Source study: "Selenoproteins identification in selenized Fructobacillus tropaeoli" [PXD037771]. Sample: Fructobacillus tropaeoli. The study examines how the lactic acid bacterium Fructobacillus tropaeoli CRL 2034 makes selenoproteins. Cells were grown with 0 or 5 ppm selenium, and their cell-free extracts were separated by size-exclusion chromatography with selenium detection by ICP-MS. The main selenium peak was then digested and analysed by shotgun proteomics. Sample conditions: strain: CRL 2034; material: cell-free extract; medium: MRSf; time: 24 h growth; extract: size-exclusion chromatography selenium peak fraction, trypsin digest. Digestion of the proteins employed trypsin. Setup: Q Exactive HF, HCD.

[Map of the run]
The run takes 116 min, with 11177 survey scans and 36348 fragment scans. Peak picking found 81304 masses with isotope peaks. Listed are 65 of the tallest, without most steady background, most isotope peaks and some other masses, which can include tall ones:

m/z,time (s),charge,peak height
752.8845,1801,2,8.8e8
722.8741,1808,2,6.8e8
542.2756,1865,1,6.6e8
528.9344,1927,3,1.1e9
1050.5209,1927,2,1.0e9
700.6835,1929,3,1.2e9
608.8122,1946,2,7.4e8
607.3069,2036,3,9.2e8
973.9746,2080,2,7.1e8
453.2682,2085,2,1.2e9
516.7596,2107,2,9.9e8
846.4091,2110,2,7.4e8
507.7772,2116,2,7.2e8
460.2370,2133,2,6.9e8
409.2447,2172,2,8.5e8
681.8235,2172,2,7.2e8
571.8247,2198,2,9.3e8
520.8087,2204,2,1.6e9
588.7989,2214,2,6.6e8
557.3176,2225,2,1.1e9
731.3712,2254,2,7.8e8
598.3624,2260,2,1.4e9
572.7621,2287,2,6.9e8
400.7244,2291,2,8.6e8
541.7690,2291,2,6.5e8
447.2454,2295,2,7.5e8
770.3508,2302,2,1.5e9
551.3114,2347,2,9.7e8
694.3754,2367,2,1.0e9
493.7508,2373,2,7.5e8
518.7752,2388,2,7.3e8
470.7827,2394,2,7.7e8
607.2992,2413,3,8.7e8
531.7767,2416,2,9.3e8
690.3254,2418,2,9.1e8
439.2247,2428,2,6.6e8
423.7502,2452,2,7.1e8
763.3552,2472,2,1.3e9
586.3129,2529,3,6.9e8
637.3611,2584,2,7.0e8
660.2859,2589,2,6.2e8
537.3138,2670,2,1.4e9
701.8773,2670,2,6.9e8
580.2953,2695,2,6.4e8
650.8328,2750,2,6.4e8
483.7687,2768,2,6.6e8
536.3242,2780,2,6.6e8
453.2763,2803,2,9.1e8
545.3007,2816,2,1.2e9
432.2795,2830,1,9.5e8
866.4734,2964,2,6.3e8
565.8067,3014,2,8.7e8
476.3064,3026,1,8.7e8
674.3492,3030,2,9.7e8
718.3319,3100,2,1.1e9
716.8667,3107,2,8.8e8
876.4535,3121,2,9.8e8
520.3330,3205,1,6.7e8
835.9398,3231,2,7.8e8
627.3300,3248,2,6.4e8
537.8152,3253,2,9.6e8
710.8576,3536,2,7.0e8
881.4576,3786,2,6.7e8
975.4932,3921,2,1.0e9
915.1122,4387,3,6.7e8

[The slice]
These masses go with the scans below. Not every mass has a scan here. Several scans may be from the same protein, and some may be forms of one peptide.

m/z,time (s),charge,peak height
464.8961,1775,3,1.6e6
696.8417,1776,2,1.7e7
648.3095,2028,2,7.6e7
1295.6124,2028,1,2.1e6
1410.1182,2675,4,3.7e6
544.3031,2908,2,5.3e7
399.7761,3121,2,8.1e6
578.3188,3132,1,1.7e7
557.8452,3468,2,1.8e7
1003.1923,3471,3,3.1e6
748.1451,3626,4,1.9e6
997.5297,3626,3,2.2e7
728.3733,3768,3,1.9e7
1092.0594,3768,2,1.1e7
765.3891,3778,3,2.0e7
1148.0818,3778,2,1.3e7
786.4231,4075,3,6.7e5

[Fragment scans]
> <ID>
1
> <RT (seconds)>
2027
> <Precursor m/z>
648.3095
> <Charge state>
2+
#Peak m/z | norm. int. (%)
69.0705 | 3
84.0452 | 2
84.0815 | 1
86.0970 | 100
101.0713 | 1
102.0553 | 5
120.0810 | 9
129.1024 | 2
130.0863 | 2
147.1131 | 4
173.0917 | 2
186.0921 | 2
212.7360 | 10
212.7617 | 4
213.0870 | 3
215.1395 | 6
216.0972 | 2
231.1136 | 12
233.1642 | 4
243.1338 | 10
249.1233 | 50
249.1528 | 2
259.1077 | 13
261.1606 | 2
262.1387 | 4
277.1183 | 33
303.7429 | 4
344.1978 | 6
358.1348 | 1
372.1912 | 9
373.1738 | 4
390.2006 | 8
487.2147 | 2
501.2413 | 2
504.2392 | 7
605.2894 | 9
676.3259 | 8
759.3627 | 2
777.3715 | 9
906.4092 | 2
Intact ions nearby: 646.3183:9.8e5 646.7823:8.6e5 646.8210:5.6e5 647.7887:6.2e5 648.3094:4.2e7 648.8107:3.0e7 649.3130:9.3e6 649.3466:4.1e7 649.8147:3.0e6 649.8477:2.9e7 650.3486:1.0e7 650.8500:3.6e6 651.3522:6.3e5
Identified fragments: y1 +K at 147.1131 | y2 +D at 262.1387 | y4 +NQ at 504.2392 | y5 +T at 605.2894 | y6 +A at 676.3259 | y7 +T at 777.3715 | b2 +EF at 277.1183 | b3 +I at 390.2006 | b8 at 906.4092 | y1-18 at 129.1024 | y1-17 at 130.0863 | y3-17 at 373.1738 | y4-17 at 487.2147 | y7-18 at 759.3627 | b2-18 at 259.1077 | b3-18 at 372.1912 | b4-18 at 501.2413 | a1 at 102.0553 | a2 at 249.1233 | int TA at 173.0917 | int IE-28 at 215.1395 | int TN at 216.0972 | int FI-28 at 233.1642 | int IE at 243.1338 | int FI at 261.1606 | int NQD at 358.1348 | immonium E-18 at 84.0452 | immonium K-17 at 84.0815 | immonium L/I at 86.0970 | immonium Q at 101.0713 | immonium F at 120.0810
Proposed peptide: EFIETATNQDK
How sure: 99%
Close rivals: none

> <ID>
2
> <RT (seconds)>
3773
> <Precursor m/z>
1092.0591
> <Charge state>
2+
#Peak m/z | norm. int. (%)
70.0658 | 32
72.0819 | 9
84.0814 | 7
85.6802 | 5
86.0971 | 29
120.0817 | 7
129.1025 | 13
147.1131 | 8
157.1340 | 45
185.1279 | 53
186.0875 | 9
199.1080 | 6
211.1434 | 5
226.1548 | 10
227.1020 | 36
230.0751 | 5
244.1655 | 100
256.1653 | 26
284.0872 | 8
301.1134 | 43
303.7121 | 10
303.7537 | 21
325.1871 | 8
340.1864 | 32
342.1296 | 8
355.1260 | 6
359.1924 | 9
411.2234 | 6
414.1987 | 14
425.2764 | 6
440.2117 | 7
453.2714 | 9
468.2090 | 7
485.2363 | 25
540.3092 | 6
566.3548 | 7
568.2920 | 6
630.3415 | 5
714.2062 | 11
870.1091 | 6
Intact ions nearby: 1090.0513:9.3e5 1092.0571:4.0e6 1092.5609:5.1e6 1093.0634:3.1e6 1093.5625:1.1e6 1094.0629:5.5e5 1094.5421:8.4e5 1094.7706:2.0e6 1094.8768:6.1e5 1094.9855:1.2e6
Identified fragments: y1 +K at 147.1131 | y2 +P at 244.1655 | y3 +D at 359.1924 | y6 +SAL at 630.3415 | b2 +AL at 185.1279 | b3 +A at 256.1653 | b5 +ND at 485.2363 | y1-18 at 129.1025 | y2-18 at 226.1548 | b5-17 at 468.2090 | a2 at 157.1340 | int AN at 186.0875 | int PE-28 at 199.1080 | int PE at 227.1020 | int ND at 230.0751 | int AND at 301.1134 | int PEI at 340.1864 | int DPE at 342.1296 | int LAND at 414.1987 | int PEIL at 453.2714 | int PEILI at 566.3548 | immonium P at 70.0658 | immonium K-17 at 84.0814 | immonium L/I at 86.0971
Proposed peptide: ALANDPEILISDEATSALDPK
How sure: 90%
Close rivals: none

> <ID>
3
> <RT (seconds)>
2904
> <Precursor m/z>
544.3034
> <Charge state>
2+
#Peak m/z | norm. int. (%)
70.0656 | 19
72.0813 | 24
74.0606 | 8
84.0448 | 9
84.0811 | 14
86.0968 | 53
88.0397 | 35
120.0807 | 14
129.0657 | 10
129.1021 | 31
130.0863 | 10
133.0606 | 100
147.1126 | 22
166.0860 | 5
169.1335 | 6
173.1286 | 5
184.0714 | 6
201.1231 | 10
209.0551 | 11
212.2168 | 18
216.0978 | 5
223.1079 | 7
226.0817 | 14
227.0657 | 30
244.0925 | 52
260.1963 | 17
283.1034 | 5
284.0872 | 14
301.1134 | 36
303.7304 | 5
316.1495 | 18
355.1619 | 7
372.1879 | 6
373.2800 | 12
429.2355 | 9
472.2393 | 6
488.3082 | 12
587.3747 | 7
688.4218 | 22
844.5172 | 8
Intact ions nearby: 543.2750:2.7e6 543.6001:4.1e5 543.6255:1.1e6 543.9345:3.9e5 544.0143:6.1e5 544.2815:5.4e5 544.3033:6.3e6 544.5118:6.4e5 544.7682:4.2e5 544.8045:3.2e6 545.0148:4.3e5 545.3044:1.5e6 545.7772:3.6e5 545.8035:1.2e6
Identified fragments: y1 +K at 147.1126 | y2 +L at 260.1963 | y3 +I at 373.2800 | y4 +D at 488.3082 | y5 +V at 587.3747 | y6 +T at 688.4218 | y8 +GV at 844.5172 | b2 +DQ at 244.0925 | b3 +G at 301.1134 | y1-18 at 129.1021 | y1-17 at 130.0863 | b2-18 at 226.0817 | b2-17 at 227.0657 | b3-18 at 283.1034 | b3-17 at 284.0872 | a1 at 88.0397 | a2 at 216.0978 | int VT-28 at 173.1286 | int VT at 201.1231 | int TVD at 316.1495 | int TVDI at 429.2355 | immonium V at 72.0813 | immonium T at 74.0606 | immonium Q-17 at 84.0448 | immonium K-17 at 84.0811 | immonium L/I at 86.0968
Proposed peptide: DQGVTVDILK
How sure: 99%
Close rivals: none

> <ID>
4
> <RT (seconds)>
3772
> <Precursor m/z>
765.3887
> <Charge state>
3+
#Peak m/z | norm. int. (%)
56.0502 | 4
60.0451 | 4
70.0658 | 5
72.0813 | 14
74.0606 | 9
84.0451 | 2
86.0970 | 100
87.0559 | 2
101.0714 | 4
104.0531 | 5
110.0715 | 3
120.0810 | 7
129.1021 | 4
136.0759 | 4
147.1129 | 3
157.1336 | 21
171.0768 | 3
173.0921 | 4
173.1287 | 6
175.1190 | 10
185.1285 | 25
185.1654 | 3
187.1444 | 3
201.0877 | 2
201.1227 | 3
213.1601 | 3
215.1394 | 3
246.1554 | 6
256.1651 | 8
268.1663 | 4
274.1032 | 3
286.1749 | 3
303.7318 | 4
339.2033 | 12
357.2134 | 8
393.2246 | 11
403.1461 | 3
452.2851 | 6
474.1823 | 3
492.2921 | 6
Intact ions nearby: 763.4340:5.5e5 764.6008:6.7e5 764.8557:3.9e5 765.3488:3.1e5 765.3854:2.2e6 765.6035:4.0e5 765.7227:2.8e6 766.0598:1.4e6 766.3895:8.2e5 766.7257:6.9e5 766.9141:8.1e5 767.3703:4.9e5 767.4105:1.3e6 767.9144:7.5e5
Identified fragments: y1 +R at 175.1190 | y2 +A at 246.1554 | y3 +F at 393.2246 | y4 +V at 492.2921 | b2 +AL at 185.1285 | b3 +A at 256.1651 | b4 +T at 357.2134 | b4-18 at 339.2033 | b5-18 at 452.2851 | a2 at 157.1336 | int AT at 173.0921 | int SL-28 at 173.1287 | int TI-28 at 187.1444 | int AE at 201.0877 | int SL at 201.1227 | int TI at 215.1394 | int LAT-18 at 268.1663 | int SDA at 274.1032 | int LAT at 286.1749 | int AESD at 403.1461 | immonium S at 60.0451 | immonium V at 72.0813 | immonium T at 74.0606 | immonium E-18 at 84.0451 | immonium L/I at 86.0970 | immonium N at 87.0559 | immonium F at 120.0810
Proposed peptide: ALATIAESDAITSLSDNEVFAR
How sure: 90%
Close rivals: none

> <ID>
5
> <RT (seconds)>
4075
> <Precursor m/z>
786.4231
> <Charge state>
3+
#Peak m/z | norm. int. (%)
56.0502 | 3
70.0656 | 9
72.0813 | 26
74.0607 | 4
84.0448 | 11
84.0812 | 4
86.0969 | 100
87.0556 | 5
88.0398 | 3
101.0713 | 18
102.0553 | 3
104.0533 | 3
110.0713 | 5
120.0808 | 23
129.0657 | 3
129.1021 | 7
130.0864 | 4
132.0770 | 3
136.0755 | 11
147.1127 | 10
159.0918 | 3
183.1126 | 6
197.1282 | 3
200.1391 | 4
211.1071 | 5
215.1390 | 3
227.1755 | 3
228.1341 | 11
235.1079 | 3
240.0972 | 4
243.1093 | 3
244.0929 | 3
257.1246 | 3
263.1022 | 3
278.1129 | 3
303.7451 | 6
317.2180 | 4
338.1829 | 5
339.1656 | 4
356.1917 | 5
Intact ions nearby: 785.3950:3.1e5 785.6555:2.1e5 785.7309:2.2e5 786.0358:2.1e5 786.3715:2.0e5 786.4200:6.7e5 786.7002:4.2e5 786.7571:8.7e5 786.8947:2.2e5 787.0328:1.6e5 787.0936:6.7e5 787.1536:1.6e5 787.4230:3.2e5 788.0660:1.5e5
Identified fragments: y1 +K at 147.1127 | y1^2 at 74.0607 | y3 +AV at 317.2180 | b2 +LN at 228.1341 | b3 +Q at 356.1917 | y1-18 at 129.1021 | y1-17 at 130.0864 | b2-17 at 211.1071 | b3-18 at 338.1829 | b3-17 at 339.1656 | a2 at 200.1391 | int LT-18 at 197.1282 | int LT at 215.1390 | int IL at 227.1755 | int NQ at 243.1093 | int QQ at 257.1246 | int YN at 278.1129 | immonium V at 72.0813 | immonium E-18 at 84.0448 | immonium K-17 at 84.0812 | immonium L/I at 86.0969 | immonium N at 87.0556 | immonium D at 88.0398 | immonium Q at 101.0713 | immonium E at 102.0553 | immonium M at 104.0533 | immonium H at 110.0713 | immonium Y at 136.0755
Proposed peptide: LNQQYNLTILLITHEMDAVK
How sure: 60%
Close rivals: none

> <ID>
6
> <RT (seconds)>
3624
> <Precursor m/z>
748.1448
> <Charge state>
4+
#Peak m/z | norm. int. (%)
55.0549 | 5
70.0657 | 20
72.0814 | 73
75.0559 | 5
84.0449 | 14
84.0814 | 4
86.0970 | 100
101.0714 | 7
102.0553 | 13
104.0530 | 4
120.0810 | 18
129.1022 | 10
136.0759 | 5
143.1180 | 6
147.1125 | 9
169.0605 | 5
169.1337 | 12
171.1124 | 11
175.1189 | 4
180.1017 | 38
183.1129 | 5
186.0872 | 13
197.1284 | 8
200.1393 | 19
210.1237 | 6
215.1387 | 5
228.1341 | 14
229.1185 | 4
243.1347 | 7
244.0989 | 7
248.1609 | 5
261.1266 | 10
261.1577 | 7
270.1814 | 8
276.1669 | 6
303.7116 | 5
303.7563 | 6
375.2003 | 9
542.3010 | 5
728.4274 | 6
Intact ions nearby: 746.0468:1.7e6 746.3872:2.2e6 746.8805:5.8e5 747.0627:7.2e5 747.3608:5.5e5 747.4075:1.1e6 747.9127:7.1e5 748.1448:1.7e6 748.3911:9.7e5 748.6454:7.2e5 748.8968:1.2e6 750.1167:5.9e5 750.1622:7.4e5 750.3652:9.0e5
Identified fragments: y1 +K at 147.1125 | y2 +T at 248.1609 | y7 at 728.4274 | b2 +VA at 171.1124 | b3 +V at 270.1814 | y1-18 at 129.1022 | a2 at 143.1180 | int GQ at 186.0872 | int TL-18 at 197.1284 | int QV-28 at 200.1393 | int TL at 215.1387 | int QV at 228.1341 | int LD at 229.1185 | int LE at 243.1347 | int IF at 261.1577 | immonium P at 70.0657 | immonium V at 72.0814 | immonium E-18 at 84.0449 | immonium K-17 at 84.0814 | immonium L/I at 86.0970 | immonium Q at 101.0714 | immonium E at 102.0553 | immonium M at 104.0530 | immonium F at 120.0810
Proposed peptide: VAVMQDGQVLEEGSTLDIFTKPQAALTK
How sure: 60%
Close rivals: none

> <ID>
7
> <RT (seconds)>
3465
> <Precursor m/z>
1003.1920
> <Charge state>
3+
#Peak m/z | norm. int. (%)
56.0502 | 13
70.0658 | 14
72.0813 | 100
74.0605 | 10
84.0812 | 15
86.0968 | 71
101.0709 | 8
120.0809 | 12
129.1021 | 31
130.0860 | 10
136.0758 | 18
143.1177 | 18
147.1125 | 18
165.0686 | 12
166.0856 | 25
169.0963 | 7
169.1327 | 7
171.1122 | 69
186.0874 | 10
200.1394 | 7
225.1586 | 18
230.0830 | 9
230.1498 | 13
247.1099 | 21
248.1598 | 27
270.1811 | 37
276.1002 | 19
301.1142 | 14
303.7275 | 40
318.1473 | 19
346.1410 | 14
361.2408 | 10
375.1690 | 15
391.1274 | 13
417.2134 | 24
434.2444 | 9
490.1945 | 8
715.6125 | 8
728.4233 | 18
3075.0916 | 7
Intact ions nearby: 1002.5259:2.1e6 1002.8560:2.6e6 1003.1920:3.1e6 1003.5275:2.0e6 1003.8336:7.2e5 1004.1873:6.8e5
Identified fragments: y1 +K at 147.1125 | y1^2 at 74.0605 | y2 +T at 248.1598 | y3 +L at 361.2408 | y7 at 728.4233 | b2 +VA at 171.1122 | b3 +V at 270.1811 | b4 +M(ox) at 417.2134 | y1-18 at 129.1021 | y1-17 at 130.0860 | y2-18 at 230.1498 | a2 at 143.1177 | int GQ at 186.0874 | int VM(ox) at 247.1099 | int M(ox)Q at 276.1002 | int QDG at 301.1142 | int AVM(ox) at 318.1473 | int VM(ox)Q at 375.1690 | int M(ox)QD at 391.1274 | int VM(ox)QD at 490.1945 | immonium P at 70.0658 | immonium V at 72.0813 | immonium K-17 at 84.0812 | immonium L/I at 86.0968 | immonium Q at 101.0709 | immonium F at 120.0809
Proposed peptide: VAVM(ox)QDGQVLEEGSTLDIFTKPQAALTK as its M+2 isotope
How sure: 90%
Close rivals: none

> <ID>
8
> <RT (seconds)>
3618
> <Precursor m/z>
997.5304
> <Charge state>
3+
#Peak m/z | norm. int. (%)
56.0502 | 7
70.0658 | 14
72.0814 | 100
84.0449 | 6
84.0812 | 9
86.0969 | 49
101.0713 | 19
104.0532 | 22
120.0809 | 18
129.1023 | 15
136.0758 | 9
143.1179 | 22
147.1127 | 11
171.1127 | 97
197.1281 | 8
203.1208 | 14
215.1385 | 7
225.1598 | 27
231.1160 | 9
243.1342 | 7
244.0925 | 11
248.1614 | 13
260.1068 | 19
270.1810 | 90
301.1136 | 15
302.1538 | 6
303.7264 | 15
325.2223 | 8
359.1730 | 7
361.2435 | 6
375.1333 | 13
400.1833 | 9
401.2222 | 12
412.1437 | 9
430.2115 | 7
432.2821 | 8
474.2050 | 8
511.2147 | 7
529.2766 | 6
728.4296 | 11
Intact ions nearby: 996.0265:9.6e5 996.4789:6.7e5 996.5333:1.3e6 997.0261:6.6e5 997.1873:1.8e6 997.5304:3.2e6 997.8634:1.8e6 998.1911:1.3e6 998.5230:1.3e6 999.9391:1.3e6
Identified fragments: y1 +K at 147.1127 | y2 +T at 248.1614 | y3 +L at 361.2435 | y4 +A at 432.2821 | y7 +PQA at 728.4296 | b2 +VA at 171.1127 | b3 +V at 270.1810 | b4 +M at 401.2222 | b5 +Q at 529.2766 | y1-18 at 129.1023 | a2 at 143.1179 | int TL-18 at 197.1281 | int VM-28 at 203.1208 | int TL at 215.1385 | int VM at 231.1160 | int LE at 243.1342 | int QD at 244.0925 | int MQ at 260.1068 | int QDG at 301.1136 | int AVM at 302.1538 | int VMQ at 359.1730 | int MQD at 375.1333 | int DGQV at 400.1833 | int AVMQ at 430.2115 | int VMQD at 474.2050 | immonium P at 70.0658 | immonium V at 72.0814 | immonium E-18 at 84.0449 | immonium K-17 at 84.0812 | immonium L/I at 86.0969 | immonium Q at 101.0713 | immonium M at 104.0532 | immonium F at 120.0809
Proposed peptide: VAVMQDGQVLEEGSTLDIFTKPQAALTK as its M+1 isotope
How sure: 90%
Close rivals: none

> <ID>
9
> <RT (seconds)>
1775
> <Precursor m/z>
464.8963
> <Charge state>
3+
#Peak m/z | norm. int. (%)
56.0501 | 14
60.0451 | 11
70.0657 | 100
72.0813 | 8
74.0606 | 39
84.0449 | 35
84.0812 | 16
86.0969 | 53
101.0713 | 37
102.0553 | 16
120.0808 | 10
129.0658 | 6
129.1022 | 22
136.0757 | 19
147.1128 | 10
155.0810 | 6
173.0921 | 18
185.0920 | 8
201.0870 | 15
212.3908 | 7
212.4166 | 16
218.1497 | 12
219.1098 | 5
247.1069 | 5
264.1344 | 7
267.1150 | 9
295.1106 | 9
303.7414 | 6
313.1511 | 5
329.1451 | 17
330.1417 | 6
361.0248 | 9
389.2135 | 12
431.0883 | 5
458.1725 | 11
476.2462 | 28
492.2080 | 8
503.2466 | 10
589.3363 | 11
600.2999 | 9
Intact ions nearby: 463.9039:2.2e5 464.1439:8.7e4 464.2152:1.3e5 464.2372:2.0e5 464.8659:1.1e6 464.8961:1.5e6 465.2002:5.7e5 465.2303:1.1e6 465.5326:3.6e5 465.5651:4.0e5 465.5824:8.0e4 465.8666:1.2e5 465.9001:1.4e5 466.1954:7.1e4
Identified fragments: y1 +K at 147.1128 | y1^2 at 74.0606 | y4 +GGQ at 389.2135 | y5 +S at 476.2462 | y6 +L at 589.3363 | b2 +AE at 201.0870 | b3 +Q at 329.1451 | b4 +Y at 492.2080 | y1-18 at 129.1022 | a2 at 173.0921 | int PS at 185.0920 | int PSQ at 313.1511 | int SGGQ at 330.1417 | immonium S at 60.0451 | immonium P at 70.0657 | immonium E-18 at 84.0449 | immonium K-17 at 84.0812 | immonium L/I at 86.0969 | immonium Q at 101.0713 | immonium E at 102.0553 | immonium Y at 136.0757
Proposed peptide: AEQYPSQLSGGQK
How sure: 99%
Close rivals: none

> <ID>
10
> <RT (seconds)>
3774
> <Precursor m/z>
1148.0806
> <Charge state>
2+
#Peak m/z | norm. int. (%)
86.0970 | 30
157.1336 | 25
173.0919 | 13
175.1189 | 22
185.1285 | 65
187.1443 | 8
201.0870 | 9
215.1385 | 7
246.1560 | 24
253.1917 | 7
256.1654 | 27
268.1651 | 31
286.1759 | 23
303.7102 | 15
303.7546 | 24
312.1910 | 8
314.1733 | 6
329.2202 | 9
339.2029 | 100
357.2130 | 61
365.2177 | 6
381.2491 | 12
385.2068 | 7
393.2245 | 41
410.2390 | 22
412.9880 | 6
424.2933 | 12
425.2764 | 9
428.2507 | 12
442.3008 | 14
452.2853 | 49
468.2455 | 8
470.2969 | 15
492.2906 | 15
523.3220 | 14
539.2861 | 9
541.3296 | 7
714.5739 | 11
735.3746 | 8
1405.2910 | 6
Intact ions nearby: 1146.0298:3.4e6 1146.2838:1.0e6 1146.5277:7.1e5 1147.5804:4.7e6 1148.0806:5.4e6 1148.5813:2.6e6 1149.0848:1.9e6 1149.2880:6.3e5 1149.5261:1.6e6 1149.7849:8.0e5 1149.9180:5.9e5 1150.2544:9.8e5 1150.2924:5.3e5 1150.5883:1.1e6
Identified fragments: y1 +R at 175.1189 | y2 +A at 246.1560 | y3 +F at 393.2245 | y4 +V at 492.2906 | y6 +NE at 735.3746 | b2 +AL at 185.1285 | b3 +A at 256.1654 | b4 +T at 357.2130 | b5 +I at 470.2969 | b6 +A at 541.3296 | b4-18 at 339.2029 | b5-18 at 452.2853 | b6-18 at 523.3220 | a2 at 157.1336 | a4 at 329.2202 | a5 at 442.3008 | int AT at 173.0919 | int TI-28 at 187.1443 | int AE at 201.0870 | int TI at 215.1385 | int LAT-18 at 268.1651 | int LAT at 286.1759 | int IAE at 314.1733 | immonium L/I at 86.0970
Proposed peptide: ALATIAESDAITSLSDNEVFAR as its M+1 isotope
How sure: 90%
Close rivals: none

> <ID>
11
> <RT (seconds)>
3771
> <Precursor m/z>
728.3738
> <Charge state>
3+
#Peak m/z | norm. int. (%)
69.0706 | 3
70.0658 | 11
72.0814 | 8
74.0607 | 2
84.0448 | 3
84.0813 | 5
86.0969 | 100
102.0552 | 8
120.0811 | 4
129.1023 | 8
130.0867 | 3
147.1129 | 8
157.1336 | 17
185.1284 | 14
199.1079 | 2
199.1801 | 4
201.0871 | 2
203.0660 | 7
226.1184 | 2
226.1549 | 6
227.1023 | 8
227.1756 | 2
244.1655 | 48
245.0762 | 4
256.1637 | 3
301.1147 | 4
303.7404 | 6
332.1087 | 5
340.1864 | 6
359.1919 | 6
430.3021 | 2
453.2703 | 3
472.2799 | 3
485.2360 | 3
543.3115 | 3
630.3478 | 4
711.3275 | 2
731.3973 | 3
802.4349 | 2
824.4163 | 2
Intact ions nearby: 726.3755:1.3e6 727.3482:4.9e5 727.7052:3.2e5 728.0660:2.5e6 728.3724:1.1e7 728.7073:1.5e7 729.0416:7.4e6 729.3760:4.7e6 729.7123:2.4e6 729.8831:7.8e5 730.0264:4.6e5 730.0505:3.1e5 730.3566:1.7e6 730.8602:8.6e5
The same neutral mass as scan 2, at another charge and at about the same time. Recurring here: that scan's b2, b3, b5, y1, y2, y3 and y6.
Identified fragments: y1 +K at 147.1129 | y1^2 at 74.0607 | y2 +P at 244.1655 | y3 +D at 359.1919 | y4 +L at 472.2799 | y5 +A at 543.3115 | y6 +S at 630.3478 | y7 +T at 731.3973 | y8 +A at 802.4349 | b2 +AL at 185.1284 | b3 +A at 256.1637 | b5 +ND at 485.2360 | b7 +PE at 711.3275 | b8 +I at 824.4163 | y1-18 at 129.1023 | y1-17 at 130.0867 | y2-18 at 226.1549 | a2 at 157.1336 | int PE-28 at 199.1079 | int IL-28 at 199.1801 | int EA at 201.0871 | int SD at 203.0660 | int PE at 227.1023 | int IL at 227.1756 | int DE at 245.0762 | int AND at 301.1147 | int SDE at 332.1087 | int PEI at 340.1864 | int PEIL at 453.2703 | immonium P at 70.0658 | immonium E-18 at 84.0448 | immonium K-17 at 84.0813 | immonium L/I at 86.0969 | immonium E at 102.0552
Proposed peptide: ALANDPEILISDEATSALDPK
How sure: 99%
Close rivals: none

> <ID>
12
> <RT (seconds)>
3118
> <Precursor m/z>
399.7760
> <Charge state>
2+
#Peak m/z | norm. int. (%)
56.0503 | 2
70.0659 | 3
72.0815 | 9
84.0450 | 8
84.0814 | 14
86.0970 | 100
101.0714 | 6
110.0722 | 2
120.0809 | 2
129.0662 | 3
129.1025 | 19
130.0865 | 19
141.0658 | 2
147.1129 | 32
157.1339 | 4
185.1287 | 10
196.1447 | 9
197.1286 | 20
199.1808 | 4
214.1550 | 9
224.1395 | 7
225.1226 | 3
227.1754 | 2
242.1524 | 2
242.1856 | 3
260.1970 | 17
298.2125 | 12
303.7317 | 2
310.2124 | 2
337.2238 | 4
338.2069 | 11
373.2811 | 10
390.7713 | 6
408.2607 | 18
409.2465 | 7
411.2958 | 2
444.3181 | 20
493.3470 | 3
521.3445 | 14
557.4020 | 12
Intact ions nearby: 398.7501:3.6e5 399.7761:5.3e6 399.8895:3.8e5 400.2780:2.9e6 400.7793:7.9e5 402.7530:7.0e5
Identified fragments: y1 +K at 147.1129 | y2 +I at 260.1970 | y3 +L at 373.2811 | y4 +A at 444.3181 | y5 +L at 557.4020 | b2 +QL at 242.1524 | y1-18 at 129.1025 | y1-17 at 130.0865 | y2-18 at 242.1856 | b2-18 at 224.1395 | b2-17 at 225.1226 | b3-18 at 337.2238 | b3-17 at 338.2069 | b4-18 at 408.2607 | b4-17 at 409.2465 | b5-18 at 521.3445 | a1 at 101.0714 | a2 at 214.1550 | precursor-18^2 at 390.7713 | int LA-28 at 157.1339 | int LA at 185.1287 | int LL-28 at 199.1808 | int LL at 227.1754 | int LLA at 298.2125 | int LLAL at 411.2958 | immonium Q-17 at 84.0450 | immonium K-17 at 84.0814 | immonium L/I at 86.0970
Proposed peptide: QLLALIK
How sure: 50%
Close rivals: QILALLK 50%

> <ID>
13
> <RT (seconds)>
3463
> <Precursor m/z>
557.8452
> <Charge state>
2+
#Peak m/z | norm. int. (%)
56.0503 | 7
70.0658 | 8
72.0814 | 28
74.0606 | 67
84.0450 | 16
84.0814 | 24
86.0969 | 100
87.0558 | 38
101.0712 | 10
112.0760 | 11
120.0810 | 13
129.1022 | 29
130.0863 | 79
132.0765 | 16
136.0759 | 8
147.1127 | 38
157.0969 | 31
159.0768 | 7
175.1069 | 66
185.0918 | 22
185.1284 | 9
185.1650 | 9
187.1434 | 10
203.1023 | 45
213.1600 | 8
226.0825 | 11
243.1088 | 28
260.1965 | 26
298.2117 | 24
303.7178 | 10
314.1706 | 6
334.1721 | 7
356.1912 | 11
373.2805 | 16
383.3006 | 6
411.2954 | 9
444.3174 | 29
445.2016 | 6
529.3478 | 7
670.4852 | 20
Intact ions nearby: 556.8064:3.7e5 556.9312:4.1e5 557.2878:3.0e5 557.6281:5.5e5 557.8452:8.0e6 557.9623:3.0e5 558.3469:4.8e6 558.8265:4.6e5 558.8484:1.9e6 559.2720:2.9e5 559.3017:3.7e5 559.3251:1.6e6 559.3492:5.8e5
Identified fragments: y1 +K at 147.1127 | y2 +L at 260.1965 | y3 +L at 373.2805 | y4 +A at 444.3174 | y6 +IL at 670.4852 | b2 +TT at 203.1023 | b4 +NQ at 445.2016 | y1-18 at 129.1022 | y1-17 at 130.0863 | b2-18 at 185.0918 | a1 at 74.0606 | a2 at 175.1069 | int LA at 185.1284 | int NQ at 243.1088 | int ILA at 298.2117 | int NQI at 356.1912 | int ILAL at 411.2954 | immonium Q-17 at 84.0450 | immonium K-17 at 84.0814 | immonium L/I at 86.0969 | immonium N at 87.0558 | immonium Q at 101.0712
Proposed peptide: TTNQILALLK
How sure: 99%
Close rivals: none

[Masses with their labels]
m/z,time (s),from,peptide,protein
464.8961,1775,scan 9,AEQYPSQLSGGQK,Methionine import ATP-binding protein MetN (A0A3F3HBZ6)
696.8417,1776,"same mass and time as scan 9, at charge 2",AEQYPSQLSGGQK,Methionine import ATP-binding protein MetN (A0A3F3HBZ6)
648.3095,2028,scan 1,EFIETATNQDK,Methionine import ATP-binding protein MetN (A0A3F3HBZ6)
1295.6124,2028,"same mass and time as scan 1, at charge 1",EFIETATNQDK,Methionine import ATP-binding protein MetN (A0A3F3HBZ6)
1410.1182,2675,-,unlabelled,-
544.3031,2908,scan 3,DQGVTVDILK,Methionine import ATP-binding protein MetN (A0A3F3HBZ6)
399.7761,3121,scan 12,QLLALIK (I or L uncertain),Methionine import ATP-binding protein MetN (A0A3F3HBZ6)
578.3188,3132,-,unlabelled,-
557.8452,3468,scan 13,TTNQILALLK,Methionine import ATP-binding protein MetN (A0A3F3HBZ6)
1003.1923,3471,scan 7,VAVM(ox)QDGQVLEEGSTLDIFTKPQAALTK as its M+2 isotope,Methionine import ATP-binding protein MetN (A0A3F3HBZ6)
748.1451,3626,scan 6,VAVMQDGQVLEEGSTLDIFTKPQAALTK (uncertain),"Methionine import ATP-binding protein MetN (A0A3F3HBZ6), if the peptide is right"
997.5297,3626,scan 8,VAVMQDGQVLEEGSTLDIFTKPQAALTK as its M+1 isotope,Methionine import ATP-binding protein MetN (A0A3F3HBZ6)
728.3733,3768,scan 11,ALANDPEILISDEATSALDPK,Methionine import ATP-binding protein MetN (A0A3F3HBZ6)
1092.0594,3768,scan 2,ALANDPEILISDEATSALDPK,Methionine import ATP-binding protein MetN (A0A3F3HBZ6)
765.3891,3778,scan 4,ALATIAESDAITSLSDNEVFAR,Methionine import ATP-binding protein MetN (A0A3F3HBZ6)
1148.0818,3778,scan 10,ALATIAESDAITSLSDNEVFAR as its M+1 isotope,Methionine import ATP-binding protein MetN (A0A3F3HBZ6)
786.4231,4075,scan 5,LNQQYNLTILLITHEMDAVK (uncertain),"Methionine import ATP-binding protein MetN (A0A3F3HBZ6), if the peptide is right"

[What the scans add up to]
- Scans 1, 2, 3, 4, 7, 8, 9, 10, 11, 12 and 13: 8 peptides of Methionine import ATP-binding protein MetN (FTRO_0060660, A0A3F3HBZ6). These scans cover residues 156-168, 176-206, 233-293 and 355-364 of its 368 residues. Scans 5 and 6 may belong here too.